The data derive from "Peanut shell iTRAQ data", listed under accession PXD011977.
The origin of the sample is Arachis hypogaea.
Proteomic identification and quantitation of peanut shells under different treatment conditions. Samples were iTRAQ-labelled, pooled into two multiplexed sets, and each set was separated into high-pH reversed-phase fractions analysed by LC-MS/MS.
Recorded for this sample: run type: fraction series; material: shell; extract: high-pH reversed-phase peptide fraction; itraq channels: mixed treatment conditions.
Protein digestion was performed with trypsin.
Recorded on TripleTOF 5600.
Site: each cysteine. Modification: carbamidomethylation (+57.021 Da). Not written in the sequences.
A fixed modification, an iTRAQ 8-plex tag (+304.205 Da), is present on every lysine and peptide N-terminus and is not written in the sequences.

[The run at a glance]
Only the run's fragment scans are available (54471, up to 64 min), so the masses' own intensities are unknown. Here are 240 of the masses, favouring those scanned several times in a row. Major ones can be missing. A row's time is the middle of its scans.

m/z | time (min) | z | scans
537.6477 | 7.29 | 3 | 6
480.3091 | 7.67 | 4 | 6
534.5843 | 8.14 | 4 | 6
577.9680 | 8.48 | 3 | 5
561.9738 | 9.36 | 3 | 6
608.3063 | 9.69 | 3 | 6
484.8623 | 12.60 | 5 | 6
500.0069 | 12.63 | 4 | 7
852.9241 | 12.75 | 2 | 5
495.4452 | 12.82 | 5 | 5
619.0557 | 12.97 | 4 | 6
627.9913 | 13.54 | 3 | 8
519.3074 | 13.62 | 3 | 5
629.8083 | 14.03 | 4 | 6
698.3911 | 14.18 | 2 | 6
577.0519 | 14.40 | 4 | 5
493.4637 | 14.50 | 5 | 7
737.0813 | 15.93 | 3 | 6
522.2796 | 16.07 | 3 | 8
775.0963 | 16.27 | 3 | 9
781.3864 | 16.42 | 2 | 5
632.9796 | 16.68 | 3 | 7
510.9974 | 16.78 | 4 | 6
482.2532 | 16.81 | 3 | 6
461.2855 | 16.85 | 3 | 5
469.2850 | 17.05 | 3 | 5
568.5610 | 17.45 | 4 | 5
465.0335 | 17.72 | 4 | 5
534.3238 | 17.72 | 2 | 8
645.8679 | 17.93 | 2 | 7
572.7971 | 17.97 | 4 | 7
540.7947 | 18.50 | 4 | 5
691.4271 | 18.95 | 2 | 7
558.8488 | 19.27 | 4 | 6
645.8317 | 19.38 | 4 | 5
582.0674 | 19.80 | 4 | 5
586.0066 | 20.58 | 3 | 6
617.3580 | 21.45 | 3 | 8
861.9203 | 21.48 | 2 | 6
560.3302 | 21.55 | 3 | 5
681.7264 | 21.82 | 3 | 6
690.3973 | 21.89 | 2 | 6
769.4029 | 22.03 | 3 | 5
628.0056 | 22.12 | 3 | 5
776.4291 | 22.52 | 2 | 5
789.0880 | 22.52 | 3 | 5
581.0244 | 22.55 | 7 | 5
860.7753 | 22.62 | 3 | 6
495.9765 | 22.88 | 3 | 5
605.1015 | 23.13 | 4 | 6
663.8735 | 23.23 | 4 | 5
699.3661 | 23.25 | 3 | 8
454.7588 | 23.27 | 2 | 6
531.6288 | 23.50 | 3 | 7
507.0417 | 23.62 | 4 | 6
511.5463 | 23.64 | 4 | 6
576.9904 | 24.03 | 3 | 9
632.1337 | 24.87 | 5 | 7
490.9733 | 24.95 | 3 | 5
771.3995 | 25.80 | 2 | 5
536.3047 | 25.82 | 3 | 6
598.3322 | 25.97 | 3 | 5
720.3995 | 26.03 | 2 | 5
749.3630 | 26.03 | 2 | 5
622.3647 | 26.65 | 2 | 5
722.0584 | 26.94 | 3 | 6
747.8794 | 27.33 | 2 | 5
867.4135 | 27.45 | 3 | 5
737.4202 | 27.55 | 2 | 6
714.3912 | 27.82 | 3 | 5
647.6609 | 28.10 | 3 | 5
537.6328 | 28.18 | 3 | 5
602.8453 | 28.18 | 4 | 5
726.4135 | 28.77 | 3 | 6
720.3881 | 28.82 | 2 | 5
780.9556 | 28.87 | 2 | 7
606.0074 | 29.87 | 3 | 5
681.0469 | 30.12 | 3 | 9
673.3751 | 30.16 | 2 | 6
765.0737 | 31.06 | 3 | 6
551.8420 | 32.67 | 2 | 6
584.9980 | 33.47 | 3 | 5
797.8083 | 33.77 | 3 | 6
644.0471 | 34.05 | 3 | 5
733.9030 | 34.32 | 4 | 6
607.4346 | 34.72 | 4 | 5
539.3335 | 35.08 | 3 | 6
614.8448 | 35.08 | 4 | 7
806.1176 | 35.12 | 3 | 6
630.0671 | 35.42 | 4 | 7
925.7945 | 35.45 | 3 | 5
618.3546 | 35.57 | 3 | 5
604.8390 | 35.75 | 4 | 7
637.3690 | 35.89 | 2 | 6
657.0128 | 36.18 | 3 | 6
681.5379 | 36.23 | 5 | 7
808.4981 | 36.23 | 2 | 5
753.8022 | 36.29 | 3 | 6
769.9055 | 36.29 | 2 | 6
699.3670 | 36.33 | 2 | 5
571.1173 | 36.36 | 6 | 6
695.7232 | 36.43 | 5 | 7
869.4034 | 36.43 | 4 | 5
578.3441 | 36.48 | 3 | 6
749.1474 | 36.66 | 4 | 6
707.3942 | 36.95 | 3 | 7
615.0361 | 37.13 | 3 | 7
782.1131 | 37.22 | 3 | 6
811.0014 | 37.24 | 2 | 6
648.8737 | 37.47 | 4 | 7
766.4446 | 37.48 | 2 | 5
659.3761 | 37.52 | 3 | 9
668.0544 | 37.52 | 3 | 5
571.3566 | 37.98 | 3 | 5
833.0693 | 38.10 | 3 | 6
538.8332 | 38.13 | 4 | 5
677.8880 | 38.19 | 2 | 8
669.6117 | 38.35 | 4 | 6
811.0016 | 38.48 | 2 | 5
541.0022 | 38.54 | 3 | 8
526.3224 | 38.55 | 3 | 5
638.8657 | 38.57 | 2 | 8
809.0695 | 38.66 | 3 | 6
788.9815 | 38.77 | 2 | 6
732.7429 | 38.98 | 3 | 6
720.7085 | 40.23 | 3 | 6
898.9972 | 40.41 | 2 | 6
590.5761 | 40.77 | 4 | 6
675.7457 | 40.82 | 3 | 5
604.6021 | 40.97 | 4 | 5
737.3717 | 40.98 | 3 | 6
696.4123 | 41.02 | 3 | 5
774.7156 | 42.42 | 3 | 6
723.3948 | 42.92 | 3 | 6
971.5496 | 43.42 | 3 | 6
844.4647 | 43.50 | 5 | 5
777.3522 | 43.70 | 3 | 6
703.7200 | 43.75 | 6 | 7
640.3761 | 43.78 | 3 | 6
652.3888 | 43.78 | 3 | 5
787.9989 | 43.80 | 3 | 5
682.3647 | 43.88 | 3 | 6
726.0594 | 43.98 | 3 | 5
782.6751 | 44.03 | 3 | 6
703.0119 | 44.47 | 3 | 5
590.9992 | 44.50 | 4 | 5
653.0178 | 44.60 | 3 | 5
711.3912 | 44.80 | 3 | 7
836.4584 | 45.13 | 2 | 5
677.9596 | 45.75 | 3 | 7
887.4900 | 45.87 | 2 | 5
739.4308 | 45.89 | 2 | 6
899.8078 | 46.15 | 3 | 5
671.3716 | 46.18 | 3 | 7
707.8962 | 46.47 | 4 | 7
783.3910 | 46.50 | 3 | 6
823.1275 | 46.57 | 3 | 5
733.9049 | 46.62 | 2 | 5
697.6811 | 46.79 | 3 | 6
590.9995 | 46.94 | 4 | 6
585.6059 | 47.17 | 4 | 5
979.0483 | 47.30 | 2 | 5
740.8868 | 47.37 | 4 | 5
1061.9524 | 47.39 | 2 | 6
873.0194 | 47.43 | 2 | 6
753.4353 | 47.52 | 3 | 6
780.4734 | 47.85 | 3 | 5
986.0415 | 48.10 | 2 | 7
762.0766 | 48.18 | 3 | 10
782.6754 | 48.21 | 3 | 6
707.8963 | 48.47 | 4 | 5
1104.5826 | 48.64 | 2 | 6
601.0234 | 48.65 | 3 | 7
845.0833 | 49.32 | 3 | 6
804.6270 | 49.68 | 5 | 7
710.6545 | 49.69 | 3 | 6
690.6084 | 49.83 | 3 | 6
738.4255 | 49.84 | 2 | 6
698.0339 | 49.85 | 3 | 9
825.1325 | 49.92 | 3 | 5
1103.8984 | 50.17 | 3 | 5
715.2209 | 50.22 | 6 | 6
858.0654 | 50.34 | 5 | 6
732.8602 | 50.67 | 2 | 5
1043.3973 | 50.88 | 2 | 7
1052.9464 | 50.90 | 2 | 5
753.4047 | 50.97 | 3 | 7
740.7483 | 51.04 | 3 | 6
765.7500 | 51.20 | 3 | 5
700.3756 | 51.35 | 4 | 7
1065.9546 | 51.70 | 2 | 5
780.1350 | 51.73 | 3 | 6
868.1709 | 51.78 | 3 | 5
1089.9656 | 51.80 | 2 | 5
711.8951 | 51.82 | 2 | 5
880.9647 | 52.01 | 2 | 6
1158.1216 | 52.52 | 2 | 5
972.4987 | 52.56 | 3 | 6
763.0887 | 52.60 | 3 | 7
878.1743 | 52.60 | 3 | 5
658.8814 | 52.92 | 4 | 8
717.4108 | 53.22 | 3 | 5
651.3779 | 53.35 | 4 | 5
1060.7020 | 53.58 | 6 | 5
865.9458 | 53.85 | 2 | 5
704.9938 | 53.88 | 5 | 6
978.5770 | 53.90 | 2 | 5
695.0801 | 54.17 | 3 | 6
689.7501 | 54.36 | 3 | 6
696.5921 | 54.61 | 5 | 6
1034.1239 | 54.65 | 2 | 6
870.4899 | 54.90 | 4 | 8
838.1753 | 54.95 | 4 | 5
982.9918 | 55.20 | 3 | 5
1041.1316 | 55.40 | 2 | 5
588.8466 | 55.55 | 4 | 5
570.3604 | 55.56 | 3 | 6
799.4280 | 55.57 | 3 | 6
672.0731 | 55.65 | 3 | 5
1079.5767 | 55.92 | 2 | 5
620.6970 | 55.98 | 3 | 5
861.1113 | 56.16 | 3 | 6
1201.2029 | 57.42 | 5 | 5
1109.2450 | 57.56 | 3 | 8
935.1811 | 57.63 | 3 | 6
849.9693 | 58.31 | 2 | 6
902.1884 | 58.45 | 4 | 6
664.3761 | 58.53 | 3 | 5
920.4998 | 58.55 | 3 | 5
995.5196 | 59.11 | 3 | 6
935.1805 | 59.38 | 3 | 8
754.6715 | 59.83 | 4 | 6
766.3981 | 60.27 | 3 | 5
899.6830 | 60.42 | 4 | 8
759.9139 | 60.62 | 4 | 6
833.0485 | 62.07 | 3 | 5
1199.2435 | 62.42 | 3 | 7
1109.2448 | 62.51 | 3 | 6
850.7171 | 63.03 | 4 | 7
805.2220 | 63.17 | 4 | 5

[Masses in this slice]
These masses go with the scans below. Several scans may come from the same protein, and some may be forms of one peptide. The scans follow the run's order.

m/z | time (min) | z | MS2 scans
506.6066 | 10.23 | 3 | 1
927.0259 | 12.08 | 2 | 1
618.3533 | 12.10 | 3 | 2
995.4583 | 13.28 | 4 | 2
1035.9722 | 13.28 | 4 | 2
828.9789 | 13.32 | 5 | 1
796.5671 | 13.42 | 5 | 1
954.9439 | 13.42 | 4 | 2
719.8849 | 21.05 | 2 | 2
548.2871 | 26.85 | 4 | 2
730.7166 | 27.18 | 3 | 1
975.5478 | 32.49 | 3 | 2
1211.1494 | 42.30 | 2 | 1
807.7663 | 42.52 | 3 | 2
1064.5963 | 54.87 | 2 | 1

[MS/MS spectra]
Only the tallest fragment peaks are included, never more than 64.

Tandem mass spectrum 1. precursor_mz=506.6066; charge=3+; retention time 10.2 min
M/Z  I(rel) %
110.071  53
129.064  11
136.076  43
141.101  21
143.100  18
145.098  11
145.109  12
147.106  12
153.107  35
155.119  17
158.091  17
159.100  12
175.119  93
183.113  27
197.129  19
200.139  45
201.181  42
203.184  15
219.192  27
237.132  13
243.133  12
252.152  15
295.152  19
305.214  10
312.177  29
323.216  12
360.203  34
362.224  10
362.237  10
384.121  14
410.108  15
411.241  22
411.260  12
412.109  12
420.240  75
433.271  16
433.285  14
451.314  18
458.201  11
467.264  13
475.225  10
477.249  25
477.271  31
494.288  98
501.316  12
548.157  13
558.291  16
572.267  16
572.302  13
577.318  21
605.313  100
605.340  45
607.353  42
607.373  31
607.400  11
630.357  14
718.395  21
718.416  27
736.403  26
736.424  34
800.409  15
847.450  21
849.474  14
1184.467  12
Peptide call: DGQLELM[Oxidation]VHR
Estimated probability: 75%
Competing matches: DGQIELM[Oxidation]VHR, 20%
Annotation, assuming the first: 605.313 is b(3), 175.119 is y(1), 420.240 is b(1), 110.071 is immonium H, 312.177 is y(2), 411.241 is y(3), 847.450 is b(5), 718.395 is b(4), 577.318 is a(3), 295.152 is y(2)-NH3, 158.091 is y(1)-NH3, 558.291 is y(4), 800.409 is y(6), 305.214 is intact tag

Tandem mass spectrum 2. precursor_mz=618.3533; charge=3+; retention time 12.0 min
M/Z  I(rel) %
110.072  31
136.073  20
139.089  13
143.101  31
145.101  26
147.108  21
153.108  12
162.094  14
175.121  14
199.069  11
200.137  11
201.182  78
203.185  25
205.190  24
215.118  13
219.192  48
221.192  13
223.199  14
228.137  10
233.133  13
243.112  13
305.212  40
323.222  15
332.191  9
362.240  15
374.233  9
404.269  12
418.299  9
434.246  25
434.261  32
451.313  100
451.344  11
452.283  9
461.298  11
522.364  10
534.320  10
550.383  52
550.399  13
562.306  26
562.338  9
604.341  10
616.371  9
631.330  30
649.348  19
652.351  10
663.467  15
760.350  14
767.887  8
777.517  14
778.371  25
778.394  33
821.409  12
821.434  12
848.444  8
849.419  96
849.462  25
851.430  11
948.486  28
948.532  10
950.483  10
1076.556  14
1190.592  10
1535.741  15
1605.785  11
Peptide call: EQSEAVQNIVK
Estimated probability: 99%
Annotation: 451.313 is y(1), 849.419 is b(5), 550.383 is y(2), 305.212 is intact tag, 778.394 is b(4), 434.261 is b(1), 631.330 is b(3)-H2O, 948.486 is b(6), 562.306 is b(2), 649.348 is b(3), 663.467 is y(3), 1076.556 is b(7), 777.517 is y(4), 1190.592 is b(8), 534.320 is a(2)

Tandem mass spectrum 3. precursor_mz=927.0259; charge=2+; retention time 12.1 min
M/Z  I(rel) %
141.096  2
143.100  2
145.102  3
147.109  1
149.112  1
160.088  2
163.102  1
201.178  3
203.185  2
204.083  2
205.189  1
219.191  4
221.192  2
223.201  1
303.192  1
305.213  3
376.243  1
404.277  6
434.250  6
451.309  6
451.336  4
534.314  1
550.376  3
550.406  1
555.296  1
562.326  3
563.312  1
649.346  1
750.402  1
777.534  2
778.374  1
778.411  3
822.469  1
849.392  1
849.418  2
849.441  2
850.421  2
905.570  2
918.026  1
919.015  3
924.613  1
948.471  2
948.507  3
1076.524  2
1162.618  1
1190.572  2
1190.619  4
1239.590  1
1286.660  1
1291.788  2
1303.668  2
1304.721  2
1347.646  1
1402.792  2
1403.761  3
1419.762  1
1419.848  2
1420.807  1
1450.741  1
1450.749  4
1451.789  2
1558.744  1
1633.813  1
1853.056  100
The same neutral mass as scan 2, at another charge and at about the same time. Shared peaks include that scan's b(1), b(3), b(5), b(6), b(8), y(1) and y(2).
Peptide call: EQSEAVQNIVK
Estimated probability: 99%
Annotation: 434.250 is b(1), 451.309 is y(1), 1190.619 is b(8), 948.507 is b(6), 550.376 is y(2), 305.213 is intact tag, 1303.668 is b(9), 849.418 is b(5), 1402.792 is y(10)-NH3, 905.570 is y(5), 1076.524 is b(7), 918.026 is parent-H2O++, 1286.660 is b(9)-NH3, 534.314 is a(2), 778.374 is b(4), 649.346 is b(3)

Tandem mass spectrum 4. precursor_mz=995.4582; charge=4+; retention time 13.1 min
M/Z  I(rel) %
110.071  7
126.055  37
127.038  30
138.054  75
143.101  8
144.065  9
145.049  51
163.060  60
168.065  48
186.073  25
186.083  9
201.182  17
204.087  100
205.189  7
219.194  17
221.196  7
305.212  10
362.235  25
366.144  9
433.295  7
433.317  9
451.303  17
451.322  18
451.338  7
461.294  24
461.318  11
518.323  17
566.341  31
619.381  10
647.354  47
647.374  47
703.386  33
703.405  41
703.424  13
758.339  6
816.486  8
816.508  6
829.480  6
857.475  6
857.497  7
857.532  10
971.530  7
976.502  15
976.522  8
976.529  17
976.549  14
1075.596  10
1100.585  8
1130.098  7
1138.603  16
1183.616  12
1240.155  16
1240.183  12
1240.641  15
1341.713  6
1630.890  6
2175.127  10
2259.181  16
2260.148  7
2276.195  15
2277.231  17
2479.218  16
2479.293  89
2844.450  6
Peptide call: GVGEPLN[Glycan:HexNAc2Hex8]ETVCIHDK
Estimated probability: 90%
Annotation: 204.087 is HexNAc oxonium, 2479.293 is Y1, 138.054 is HexNAc fragment oxonium, 168.065 is HexNAc-2H2O oxonium, 647.374 is b(4), 703.405 is y(3), 566.341 is y(2), 186.073 is HexNAc-H2O oxonium, 362.235 is b(1), 461.294 is b(2), 451.322 is y(1), 518.323 is b(3), 1138.603 is Y0++, 1240.155 is Y1++, 2276.195 is Y0, 1183.616 is b(9)-H2O, 305.212 is intact tag, 1075.596 is y(6), 366.144 is HexHexNAc oxonium, 144.065 is HexNAc fragment oxonium, 976.522 is y(5), 816.486 is y(4), 1100.585 is b(8), 110.071 is immonium H, 857.497 is b(6), 971.530 is b(7), 2844.450 is Y3, 1341.713 is Y2++

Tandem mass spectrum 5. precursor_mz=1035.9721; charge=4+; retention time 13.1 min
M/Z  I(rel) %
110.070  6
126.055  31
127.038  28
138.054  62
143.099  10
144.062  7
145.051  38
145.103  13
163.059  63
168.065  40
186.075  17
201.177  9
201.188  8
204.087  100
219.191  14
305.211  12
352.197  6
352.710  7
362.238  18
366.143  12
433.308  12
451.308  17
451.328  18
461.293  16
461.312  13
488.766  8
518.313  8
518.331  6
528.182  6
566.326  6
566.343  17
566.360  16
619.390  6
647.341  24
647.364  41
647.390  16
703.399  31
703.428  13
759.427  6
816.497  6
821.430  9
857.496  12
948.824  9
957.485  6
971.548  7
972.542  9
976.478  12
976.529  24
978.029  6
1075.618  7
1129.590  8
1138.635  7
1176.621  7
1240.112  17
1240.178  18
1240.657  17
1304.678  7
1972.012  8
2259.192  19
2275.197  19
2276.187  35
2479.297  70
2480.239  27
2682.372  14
Peptide call: GVGEPLN[Glycan:HexNAc2Hex9]ETVCIHDK
Estimated probability: 90%
Annotation: 204.087 is HexNAc oxonium, 2479.297 is Y1, 138.054 is HexNAc fragment oxonium, 647.364 is b(4), 168.065 is HexNAc-2H2O oxonium, 2276.187 is Y0, 703.399 is y(3), 976.529 is y(5), 362.238 is b(1), 186.075 is HexNAc-H2O oxonium, 566.343 is y(2), 2682.372 is Y2, 461.312 is b(2), 857.496 is b(6), 433.308 is a(2), 366.143 is HexHexNAc oxonium, 948.824 is Y3+++, 488.766 is y(5)++, 1176.621 is y(7), 971.548 is b(7), 518.331 is b(3), 816.497 is y(4), 110.070 is immonium H

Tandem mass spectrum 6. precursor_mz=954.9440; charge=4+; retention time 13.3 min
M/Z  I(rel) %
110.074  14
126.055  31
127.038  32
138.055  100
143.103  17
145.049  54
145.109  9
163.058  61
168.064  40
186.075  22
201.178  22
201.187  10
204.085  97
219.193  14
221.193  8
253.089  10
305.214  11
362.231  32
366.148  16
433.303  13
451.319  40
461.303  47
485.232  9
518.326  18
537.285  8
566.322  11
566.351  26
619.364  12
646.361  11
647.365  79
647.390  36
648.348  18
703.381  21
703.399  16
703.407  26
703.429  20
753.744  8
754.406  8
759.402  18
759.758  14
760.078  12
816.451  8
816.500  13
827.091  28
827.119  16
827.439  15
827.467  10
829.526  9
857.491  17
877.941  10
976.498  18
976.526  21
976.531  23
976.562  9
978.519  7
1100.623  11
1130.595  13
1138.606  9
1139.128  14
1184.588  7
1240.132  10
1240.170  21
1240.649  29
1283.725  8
Peptide call: GVGEPLN[Glycan:HexNAc2Hex7]ETVCIHDK
Estimated probability: 90%
Annotation: 138.055 is HexNAc fragment oxonium, 204.085 is HexNAc oxonium, 647.365 is b(4), 461.303 is b(2), 451.319 is y(1), 168.064 is HexNAc-2H2O oxonium, 362.231 is b(1), 827.091 is Y1+++, 566.351 is y(2), 703.407 is y(3), 186.075 is HexNAc-H2O oxonium, 1240.170 is Y1++, 976.526 is y(5), 518.326 is b(3), 759.402 is Y0+++, 857.491 is b(6), 110.074 is immonium H, 433.303 is a(2), 816.500 is y(4), 305.214 is intact tag, 1138.606 is Y0++, 1184.588 is b(9)-NH3

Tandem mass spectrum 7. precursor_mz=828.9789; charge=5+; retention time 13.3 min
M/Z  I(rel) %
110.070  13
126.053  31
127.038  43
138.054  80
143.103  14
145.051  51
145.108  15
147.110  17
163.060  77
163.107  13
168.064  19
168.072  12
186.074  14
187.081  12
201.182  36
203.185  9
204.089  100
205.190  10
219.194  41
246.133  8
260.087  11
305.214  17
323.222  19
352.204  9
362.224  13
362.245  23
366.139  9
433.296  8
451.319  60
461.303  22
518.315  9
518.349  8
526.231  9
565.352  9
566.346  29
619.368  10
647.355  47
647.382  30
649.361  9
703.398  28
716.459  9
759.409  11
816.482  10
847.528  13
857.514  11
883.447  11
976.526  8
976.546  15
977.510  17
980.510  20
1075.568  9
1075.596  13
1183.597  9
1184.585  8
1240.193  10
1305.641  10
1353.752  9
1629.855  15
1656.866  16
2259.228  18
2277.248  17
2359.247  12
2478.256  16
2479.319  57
Peptide call: GVGEPLN[Glycan:HexNAc2Hex9]ETVCIHDK
Estimated probability: 90%
Annotation: 204.089 is HexNAc oxonium, 138.054 is HexNAc fragment oxonium, 451.319 is y(1), 2479.319 is Y1, 647.355 is b(4), 566.346 is y(2), 703.398 is y(3), 461.303 is b(2), 168.064 is HexNAc-2H2O oxonium, 305.214 is intact tag, 1629.855 is y(11), 186.074 is HexNAc-H2O oxonium, 110.070 is immonium H, 1075.596 is y(6), 857.514 is b(6), 759.409 is Y0+++, 619.368 is a(4), 816.482 is y(4), 366.139 is HexHexNAc oxonium, 518.315 is b(3), 352.204 is y(3)++, 976.526 is y(5)

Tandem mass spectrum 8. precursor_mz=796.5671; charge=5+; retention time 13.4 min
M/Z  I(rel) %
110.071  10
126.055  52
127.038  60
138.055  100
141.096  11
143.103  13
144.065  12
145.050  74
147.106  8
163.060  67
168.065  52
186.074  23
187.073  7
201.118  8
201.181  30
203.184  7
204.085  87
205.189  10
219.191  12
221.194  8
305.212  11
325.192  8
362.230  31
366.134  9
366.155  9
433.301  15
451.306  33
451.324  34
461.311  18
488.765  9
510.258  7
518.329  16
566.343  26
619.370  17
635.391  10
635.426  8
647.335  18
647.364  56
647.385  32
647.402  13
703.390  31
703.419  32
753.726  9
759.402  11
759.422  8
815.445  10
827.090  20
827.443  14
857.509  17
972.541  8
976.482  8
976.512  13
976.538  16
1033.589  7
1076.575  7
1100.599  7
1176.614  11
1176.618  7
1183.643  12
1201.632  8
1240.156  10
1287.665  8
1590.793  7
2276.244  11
Peptide call: GVGEPLN[Glycan:HexNAc2Hex8]ETVCIHDK
Estimated probability: 90%
Annotation: 138.055 is HexNAc fragment oxonium, 204.085 is HexNAc oxonium, 647.364 is b(4), 168.065 is HexNAc-2H2O oxonium, 451.324 is y(1), 703.390 is y(3), 362.230 is b(1), 566.343 is y(2), 186.074 is HexNAc-H2O oxonium, 827.090 is Y1+++, 461.311 is b(2), 619.370 is a(4), 857.509 is b(6), 518.329 is b(3), 433.301 is a(2), 976.512 is y(5), 144.065 is HexNAc fragment oxonium, 1183.643 is b(9)-H2O, 2276.244 is Y0, 305.212 is intact tag, 759.402 is Y0+++, 110.071 is immonium H, 815.445 is y(11)++, 1240.156 is Y1++, 366.134 is HexHexNAc oxonium, 488.765 is y(5)++, 1287.665 is y(8)-H2O, 1201.632 is b(9), 1100.599 is b(8), 187.073 is internal-GE, 1176.618 is y(7)

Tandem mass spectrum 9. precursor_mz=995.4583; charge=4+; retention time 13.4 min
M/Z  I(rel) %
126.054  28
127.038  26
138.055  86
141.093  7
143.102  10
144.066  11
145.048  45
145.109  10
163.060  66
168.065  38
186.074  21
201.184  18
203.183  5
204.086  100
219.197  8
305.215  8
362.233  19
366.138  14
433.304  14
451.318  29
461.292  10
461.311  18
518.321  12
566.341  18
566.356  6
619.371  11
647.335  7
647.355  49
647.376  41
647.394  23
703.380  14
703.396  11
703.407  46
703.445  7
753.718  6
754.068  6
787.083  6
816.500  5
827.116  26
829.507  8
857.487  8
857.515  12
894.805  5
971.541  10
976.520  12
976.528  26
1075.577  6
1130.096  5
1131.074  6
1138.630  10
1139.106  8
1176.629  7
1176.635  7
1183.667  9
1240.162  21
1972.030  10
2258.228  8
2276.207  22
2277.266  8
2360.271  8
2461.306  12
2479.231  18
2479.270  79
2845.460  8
Peptide call: GVGEPLN[Glycan:HexNAc2Hex8]ETVCIHDK
Estimated probability: 90%
Annotation: 204.086 is HexNAc oxonium, 138.055 is HexNAc fragment oxonium, 2479.270 is Y1, 703.407 is y(3), 647.376 is b(4), 168.065 is HexNAc-2H2O oxonium, 451.318 is y(1), 827.116 is Y1+++, 2276.207 is Y0, 1240.162 is Y1++, 186.074 is HexNAc-H2O oxonium, 362.233 is b(1), 566.341 is y(2), 461.311 is b(2), 366.138 is HexHexNAc oxonium, 433.304 is a(2), 518.321 is b(3), 976.520 is y(5), 857.515 is b(6), 144.066 is HexNAc fragment oxonium, 619.371 is a(4), 1138.630 is Y0++, 971.541 is b(7), 305.215 is intact tag, 829.507 is a(6), 1176.635 is y(7), 1075.577 is y(6), 894.805 is Y2+++, 816.500 is y(4)

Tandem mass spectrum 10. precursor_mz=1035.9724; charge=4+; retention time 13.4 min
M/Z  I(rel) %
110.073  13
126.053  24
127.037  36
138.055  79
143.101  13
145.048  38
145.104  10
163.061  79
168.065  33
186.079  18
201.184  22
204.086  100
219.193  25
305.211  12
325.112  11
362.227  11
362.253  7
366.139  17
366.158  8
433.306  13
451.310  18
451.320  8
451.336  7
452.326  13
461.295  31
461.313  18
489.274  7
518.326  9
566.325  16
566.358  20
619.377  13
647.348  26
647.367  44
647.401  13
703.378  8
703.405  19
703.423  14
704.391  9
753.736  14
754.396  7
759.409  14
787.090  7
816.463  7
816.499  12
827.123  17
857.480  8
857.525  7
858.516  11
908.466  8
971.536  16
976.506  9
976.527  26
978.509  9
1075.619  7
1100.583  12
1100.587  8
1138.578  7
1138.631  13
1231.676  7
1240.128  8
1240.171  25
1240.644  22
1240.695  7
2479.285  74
Peptide call: GVGEPLN[Glycan:HexNAc2Hex9]ETVCIHDK
Estimated probability: 90%
Annotation: 204.086 is HexNAc oxonium, 138.055 is HexNAc fragment oxonium, 2479.285 is Y1, 647.367 is b(4), 168.065 is HexNAc-2H2O oxonium, 461.295 is b(2), 976.527 is y(5), 1240.171 is Y1++, 703.405 is y(3), 186.079 is HexNAc-H2O oxonium, 366.139 is HexHexNAc oxonium, 971.536 is b(7), 759.409 is Y0+++, 110.073 is immonium H, 433.306 is a(2), 619.377 is a(4), 1138.631 is Y0++, 816.499 is y(4), 305.211 is intact tag, 518.326 is b(3), 451.320 is y(1), 908.466 is y(13)++, 1100.587 is b(8)

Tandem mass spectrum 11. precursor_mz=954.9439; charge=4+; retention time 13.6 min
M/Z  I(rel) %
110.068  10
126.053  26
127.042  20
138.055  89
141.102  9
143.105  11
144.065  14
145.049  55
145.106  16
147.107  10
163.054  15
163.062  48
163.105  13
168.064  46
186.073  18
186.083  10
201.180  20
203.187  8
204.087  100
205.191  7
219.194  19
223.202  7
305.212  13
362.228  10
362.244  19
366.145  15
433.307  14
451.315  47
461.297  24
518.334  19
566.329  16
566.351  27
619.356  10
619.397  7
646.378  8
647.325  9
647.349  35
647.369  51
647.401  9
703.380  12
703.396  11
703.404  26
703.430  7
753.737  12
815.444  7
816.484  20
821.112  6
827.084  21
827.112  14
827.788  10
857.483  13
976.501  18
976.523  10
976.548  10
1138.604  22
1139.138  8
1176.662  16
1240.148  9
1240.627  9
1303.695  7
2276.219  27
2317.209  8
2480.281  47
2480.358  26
Peptide call: GVGEPLN[Glycan:HexNAc2Hex7]ETVCIHDK
Estimated probability: 90%
Annotation: 204.087 is HexNAc oxonium, 138.055 is HexNAc fragment oxonium, 647.369 is b(4), 451.315 is y(1), 168.064 is HexNAc-2H2O oxonium, 2276.219 is Y0, 566.351 is y(2), 703.404 is y(3), 461.297 is b(2), 1138.604 is Y0++, 816.484 is y(4), 518.334 is b(3), 186.073 is HexNAc-H2O oxonium, 366.145 is HexHexNAc oxonium, 433.307 is a(2), 144.065 is HexNAc fragment oxonium, 827.112 is Y1+++, 305.212 is intact tag, 976.523 is y(5), 362.228 is b(1), 1240.148 is Y1++, 815.444 is y(11)++

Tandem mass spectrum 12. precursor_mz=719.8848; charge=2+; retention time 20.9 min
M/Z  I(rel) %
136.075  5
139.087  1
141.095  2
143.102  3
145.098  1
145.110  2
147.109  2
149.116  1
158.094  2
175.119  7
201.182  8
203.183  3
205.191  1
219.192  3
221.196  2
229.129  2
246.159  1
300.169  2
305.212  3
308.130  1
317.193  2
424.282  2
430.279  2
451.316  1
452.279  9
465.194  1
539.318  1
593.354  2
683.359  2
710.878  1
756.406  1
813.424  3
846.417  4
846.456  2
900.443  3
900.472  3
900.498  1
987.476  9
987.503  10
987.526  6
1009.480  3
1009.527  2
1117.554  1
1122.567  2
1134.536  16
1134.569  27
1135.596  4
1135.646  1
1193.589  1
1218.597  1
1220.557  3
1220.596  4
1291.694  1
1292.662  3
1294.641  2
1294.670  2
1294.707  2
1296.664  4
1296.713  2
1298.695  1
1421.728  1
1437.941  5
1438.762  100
Peptide call: FSSGYYLAAR
Estimated probability: 99%
Annotation: 1438.762 is parent, 987.476 is y(9), 452.279 is b(1), 175.119 is y(1), 136.075 is immonium Y, 846.417 is b(5), 1009.480 is b(6), 813.424 is y(7), 305.212 is intact tag, 900.443 is y(8), 424.282 is a(1), 300.169 is y(3)-NH3, 683.359 is b(4), 317.193 is y(3), 430.279 is y(4), 1122.567 is b(7), 158.094 is y(1)-NH3, 229.129 is y(2)-NH3, 710.878 is parent-H2O++, 246.159 is y(2), 756.406 is y(6), 539.318 is b(2)

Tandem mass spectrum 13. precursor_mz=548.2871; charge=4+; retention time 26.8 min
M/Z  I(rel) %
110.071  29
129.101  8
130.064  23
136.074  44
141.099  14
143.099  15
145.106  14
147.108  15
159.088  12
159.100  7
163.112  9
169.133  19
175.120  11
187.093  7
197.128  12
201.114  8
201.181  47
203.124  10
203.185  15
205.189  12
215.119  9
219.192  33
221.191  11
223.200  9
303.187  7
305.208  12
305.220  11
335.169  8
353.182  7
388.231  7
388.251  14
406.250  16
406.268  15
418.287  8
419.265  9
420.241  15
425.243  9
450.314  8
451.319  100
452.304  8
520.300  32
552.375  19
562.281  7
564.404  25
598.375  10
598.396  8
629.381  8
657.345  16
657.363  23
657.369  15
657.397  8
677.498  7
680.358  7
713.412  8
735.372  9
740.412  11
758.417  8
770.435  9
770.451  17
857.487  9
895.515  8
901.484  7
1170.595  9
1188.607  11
Peptide call: TNHIMWTMGTDFK
Estimated probability: 99%
Annotation: 451.319 is y(1), 520.300 is b(2), 110.071 is immonium H, 657.363 is b(3), 770.451 is b(4), 406.268 is b(1), 1188.607 is b(7), 1170.595 is b(7)-H2O, 598.396 is y(2), 713.412 is y(3), 901.484 is b(5)

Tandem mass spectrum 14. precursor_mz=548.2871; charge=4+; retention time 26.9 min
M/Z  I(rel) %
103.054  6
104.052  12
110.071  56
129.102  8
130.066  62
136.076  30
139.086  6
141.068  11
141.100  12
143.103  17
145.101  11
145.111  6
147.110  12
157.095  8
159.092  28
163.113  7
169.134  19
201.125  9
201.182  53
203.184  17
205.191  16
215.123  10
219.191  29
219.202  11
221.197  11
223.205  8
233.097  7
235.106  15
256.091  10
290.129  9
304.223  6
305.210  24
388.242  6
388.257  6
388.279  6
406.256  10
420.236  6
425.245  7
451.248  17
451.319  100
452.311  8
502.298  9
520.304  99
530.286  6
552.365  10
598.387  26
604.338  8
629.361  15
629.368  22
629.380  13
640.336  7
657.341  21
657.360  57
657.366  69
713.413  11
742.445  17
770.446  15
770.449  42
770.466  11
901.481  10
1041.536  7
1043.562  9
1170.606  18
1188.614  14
The same precursor as scan 13 and at about the same time. Shared peaks include that scan's b(2), b(3), b(4), b(5), b(7), y(1), y(2) and y(3).
Peptide call: TNHIMWTMGTDFK
Estimated probability: 99%
Annotation: 451.319 is y(1), 520.304 is b(2), 657.360 is b(3), 110.071 is immonium H, 159.092 is immonium W, 598.387 is y(2), 305.210 is intact tag, 629.368 is a(3), 1170.606 is b(7)-H2O, 451.248 is b(5)++, 770.446 is b(4), 1188.614 is b(7), 104.052 is immonium M, 713.413 is y(3), 901.481 is b(5), 406.256 is b(1), 502.298 is b(2)-H2O, 640.336 is b(3)-NH3, 233.097 is internal-TM

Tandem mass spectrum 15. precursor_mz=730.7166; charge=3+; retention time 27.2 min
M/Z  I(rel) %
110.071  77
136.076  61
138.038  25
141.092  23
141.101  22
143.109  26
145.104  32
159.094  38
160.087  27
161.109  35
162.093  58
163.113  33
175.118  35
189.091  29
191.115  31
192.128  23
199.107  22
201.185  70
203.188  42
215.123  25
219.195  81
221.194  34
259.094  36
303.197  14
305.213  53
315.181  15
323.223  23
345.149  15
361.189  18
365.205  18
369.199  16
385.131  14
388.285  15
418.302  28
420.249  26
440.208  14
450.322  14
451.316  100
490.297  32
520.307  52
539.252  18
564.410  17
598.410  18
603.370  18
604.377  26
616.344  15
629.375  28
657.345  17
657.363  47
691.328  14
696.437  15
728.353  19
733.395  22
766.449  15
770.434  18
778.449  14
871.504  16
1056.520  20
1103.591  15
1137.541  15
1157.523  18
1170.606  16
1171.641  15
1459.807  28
Same neutral mass as scan 13, at another charge and at about the same time. Shared peaks include scan 13's b(2), b(3), b(4) and y(1).
Peptide call: TNHIMWTMGTDFK
Estimated probability: 90%
Annotation: 451.316 is y(1), 110.071 is immonium H, 305.213 is intact tag, 520.307 is b(2), 657.363 is b(3), 159.094 is immonium W, 629.375 is a(3), 770.434 is b(4), 1170.606 is b(7)-H2O, 1103.591 is y(7)

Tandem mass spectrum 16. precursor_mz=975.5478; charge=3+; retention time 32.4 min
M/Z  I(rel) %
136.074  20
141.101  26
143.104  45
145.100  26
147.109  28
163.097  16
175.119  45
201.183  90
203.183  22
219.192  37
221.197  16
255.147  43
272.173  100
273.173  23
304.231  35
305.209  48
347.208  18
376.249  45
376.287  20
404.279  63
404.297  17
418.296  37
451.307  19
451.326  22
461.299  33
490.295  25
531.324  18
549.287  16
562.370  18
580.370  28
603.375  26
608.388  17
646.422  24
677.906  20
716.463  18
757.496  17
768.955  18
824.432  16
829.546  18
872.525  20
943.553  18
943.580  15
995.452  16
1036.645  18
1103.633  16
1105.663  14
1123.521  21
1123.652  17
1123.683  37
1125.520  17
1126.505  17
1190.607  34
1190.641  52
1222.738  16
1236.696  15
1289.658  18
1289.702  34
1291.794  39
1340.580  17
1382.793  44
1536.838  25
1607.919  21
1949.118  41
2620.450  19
Peptide call: AKVESVCPGVVSCADILAITAR
Estimated probability: 99%
Annotation: 376.249 is b(1), 175.119 is y(1), 1382.793 is b(7), 1123.683 is b(5), 1190.607 is y(11), 1289.702 is y(12), 603.375 is b(6)-NH3++, 1536.838 is b(9), 872.525 is y(8), 943.553 is y(9), 347.208 is y(3), 531.324 is y(5), 1036.645 is b(4), 757.496 is y(7), 1222.738 is b(6), 1105.663 is b(5)-H2O

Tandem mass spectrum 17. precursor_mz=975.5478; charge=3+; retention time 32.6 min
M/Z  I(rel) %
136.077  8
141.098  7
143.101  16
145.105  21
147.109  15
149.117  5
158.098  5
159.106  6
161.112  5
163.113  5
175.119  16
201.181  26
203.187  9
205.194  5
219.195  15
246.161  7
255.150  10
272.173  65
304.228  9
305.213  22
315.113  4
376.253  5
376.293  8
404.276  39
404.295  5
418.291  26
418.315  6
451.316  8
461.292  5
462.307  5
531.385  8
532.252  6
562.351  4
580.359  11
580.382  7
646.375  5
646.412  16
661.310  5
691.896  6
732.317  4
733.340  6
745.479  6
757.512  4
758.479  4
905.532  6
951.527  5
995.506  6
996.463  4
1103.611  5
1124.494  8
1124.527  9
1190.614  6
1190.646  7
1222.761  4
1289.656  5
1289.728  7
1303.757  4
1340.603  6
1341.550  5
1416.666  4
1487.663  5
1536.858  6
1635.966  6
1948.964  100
Same precursor as scan 16 and at about the same time. Recurring here: that scan's b(1), b(6), b(9), y(1) and y(11).
Peptide call: AKVESVCPGVVSCADILAITAR
Estimated probability: 90%
Annotation: 305.213 is intact tag, 175.119 is y(1), 246.161 is y(2), 1289.728 is b(19)++, 1635.966 is b(10), 691.896 is b(7)++, 1536.858 is b(9), 1190.614 is y(11), 376.253 is b(1), 562.351 is b(5)++, 1222.761 is b(6)

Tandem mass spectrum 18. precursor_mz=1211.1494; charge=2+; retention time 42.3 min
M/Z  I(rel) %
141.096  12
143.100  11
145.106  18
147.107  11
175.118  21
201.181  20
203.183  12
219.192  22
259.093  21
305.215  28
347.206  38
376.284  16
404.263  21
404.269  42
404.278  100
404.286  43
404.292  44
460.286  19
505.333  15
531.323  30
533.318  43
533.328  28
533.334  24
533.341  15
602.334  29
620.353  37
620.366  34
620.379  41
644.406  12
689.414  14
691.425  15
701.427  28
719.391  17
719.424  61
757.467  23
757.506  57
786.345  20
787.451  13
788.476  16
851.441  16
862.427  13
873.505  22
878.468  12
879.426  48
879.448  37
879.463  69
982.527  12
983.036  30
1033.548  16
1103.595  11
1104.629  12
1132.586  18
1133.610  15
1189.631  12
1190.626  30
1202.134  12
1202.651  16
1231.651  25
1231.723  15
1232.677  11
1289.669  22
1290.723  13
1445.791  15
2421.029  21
Against scan 16, the neutral mass is about 503.34 Da lighter. The peaks in common include scan 16's y(1), y(3), y(5), y(7) and y(11). Shifted by that mass: scan 16's b(5) to 620.353 (b(3) here), b(7) to 879.448 (b(5) here).
Peptide call: VESVCPGVVSCADILAITAR
Estimated probability: 99%
Annotation: 404.278 is b(1), 719.424 is b(4), 757.506 is y(7), 347.206 is y(3), 620.353 is b(3), 879.448 is b(5), 1190.626 is y(11), 531.323 is y(5), 602.334 is b(3)-H2O, 533.328 is b(2), 701.427 is b(4)-H2O, 1231.651 is b(9), 1289.669 is y(12), 175.118 is y(1), 460.286 is y(4), 1132.586 is b(8), 376.284 is a(1), 1202.651 is parent-NH3++, 1033.548 is b(7), 691.425 is a(4), 1445.791 is y(14), 505.333 is a(2), 644.406 is y(6), 1202.134 is parent-H2O++, 1103.595 is y(10)

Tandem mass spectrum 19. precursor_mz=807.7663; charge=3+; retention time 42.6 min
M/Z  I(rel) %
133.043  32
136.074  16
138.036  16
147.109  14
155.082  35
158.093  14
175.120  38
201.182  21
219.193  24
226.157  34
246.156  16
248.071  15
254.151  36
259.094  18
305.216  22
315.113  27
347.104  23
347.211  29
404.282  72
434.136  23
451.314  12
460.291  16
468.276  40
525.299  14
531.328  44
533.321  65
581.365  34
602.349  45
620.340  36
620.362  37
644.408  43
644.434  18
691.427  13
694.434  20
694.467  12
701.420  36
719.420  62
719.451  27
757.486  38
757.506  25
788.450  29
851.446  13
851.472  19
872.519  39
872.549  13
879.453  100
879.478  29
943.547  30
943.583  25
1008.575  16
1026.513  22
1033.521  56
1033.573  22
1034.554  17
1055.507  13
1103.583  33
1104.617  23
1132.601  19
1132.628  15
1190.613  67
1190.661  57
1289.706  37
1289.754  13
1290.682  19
Same neutral mass as scan 18, at another charge and at about the same time. Recurring here: that scan's b(8), y(1), y(3), y(4), y(5), y(6), y(10) and y(11).
Peptide call: VESVCPGVVSCADILAITAR
Estimated probability: 99%
Annotation: 879.453 is b(5), 404.282 is b(1), 1190.613 is y(11), 533.321 is b(2), 719.420 is b(4), 1033.521 is b(7), 602.349 is b(3)-H2O, 531.328 is y(5), 644.408 is y(6), 872.519 is y(8), 175.120 is y(1), 757.486 is y(7), 1289.706 is y(12), 620.362 is b(3), 254.151 is internal-PGV, 701.420 is b(4)-H2O, 155.082 is internal-PG, 1103.583 is y(10), 133.043 is immonium C(cam), 943.547 is y(9), 347.211 is y(3), 315.113 is internal-CPG, 434.136 is internal-SCAD, 347.104 is internal-CAD, 1132.601 is b(8), 460.291 is y(4), 246.156 is y(2), 248.071 is internal-SC, 158.093 is y(1)-NH3, 691.427 is a(4)

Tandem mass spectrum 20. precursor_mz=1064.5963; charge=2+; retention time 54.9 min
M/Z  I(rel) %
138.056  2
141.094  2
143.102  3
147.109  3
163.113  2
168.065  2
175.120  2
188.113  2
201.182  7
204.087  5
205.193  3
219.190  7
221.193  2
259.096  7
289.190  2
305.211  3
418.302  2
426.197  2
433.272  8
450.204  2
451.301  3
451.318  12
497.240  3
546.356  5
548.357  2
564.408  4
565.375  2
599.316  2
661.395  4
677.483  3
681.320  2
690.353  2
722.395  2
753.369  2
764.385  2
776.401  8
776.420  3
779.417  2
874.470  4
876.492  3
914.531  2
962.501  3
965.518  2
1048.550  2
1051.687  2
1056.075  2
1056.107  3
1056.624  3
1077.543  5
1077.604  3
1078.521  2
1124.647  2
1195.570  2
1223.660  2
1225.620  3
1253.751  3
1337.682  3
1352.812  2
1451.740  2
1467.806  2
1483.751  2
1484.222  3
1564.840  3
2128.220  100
Peptide call: QLDDVSDFLNLIK
Estimated probability: 90%
Annotation: 2128.220 is parent, 451.318 is y(1), 433.272 is b(1), 776.401 is b(4), 546.356 is b(2), 1077.543 is b(7), 564.408 is y(2), 661.395 is b(3), 1056.107 is parent-NH3++, 1337.682 is b(9), 305.211 is intact tag, 962.501 is b(6), 1564.840 is b(11), 1253.751 is y(8), 677.483 is y(3), 1051.687 is y(6), 1352.812 is y(9), 1451.740 is b(10)

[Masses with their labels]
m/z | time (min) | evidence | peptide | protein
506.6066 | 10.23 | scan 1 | DGQLELM[Oxidation]VHR (I or L uncertain) | Alpha-mannosidase (A0A444XWI3)
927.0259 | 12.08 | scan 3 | EQSEAVQNIVK | Alpha-mannosidase (A0A444XWI3)
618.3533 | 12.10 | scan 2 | EQSEAVQNIVK | Alpha-mannosidase (A0A444XWI3)
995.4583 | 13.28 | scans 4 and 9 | GVGEPLN[Glycan:HexNAc2Hex8]ETVCIHDK | Alpha-mannosidase (A0A444XWI3)
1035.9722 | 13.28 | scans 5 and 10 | GVGEPLN[Glycan:HexNAc2Hex9]ETVCIHDK | Alpha-mannosidase (A0A444XWI3)
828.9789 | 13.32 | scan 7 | GVGEPLN[Glycan:HexNAc2Hex9]ETVCIHDK | Alpha-mannosidase (A0A444XWI3)
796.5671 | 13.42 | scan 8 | GVGEPLN[Glycan:HexNAc2Hex8]ETVCIHDK | Alpha-mannosidase (A0A444XWI3)
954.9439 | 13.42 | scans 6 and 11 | GVGEPLN[Glycan:HexNAc2Hex7]ETVCIHDK | Alpha-mannosidase (A0A444XWI3)
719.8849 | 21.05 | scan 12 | FSSGYYLAAR | Alpha-mannosidase (A0A444XWI3)
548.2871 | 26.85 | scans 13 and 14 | TNHIMWTMGTDFK | Alpha-mannosidase (A0A444XWI3)
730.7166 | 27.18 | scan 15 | TNHIMWTMGTDFK | Alpha-mannosidase (A0A444XWI3)
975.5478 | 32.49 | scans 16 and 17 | AKVESVCPGVVSCADILAITAR | Peroxidase (A0A445C7I5)
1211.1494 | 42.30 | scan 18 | VESVCPGVVSCADILAITAR | Peroxidase (A0A445C7I5)
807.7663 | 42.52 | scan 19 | VESVCPGVVSCADILAITAR | Peroxidase (A0A445C7I5)
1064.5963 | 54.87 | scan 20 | QLDDVSDFLNLIK | Glucose-6-phosphate 1-dehydrogenase (A0A445EUJ0)

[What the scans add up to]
- Scans 1, 2, 3, 4, 5, 6, 7, 8, 9, 10, 11, 12, 13, 14 and 15: 5 peptides of Alpha-mannosidase (Ahy_B08g089041, A0A444XWI3). These scans cover residues 154-164, 331-343, 422-431, 846-855 and 864-878 of its 1055 residues.
- Scans 16, 17, 18 and 19: 2 peptides of Peroxidase (Ahy_A07g032674, A0A445C7I5). These scans cover residues 109-130 of its 322 residues.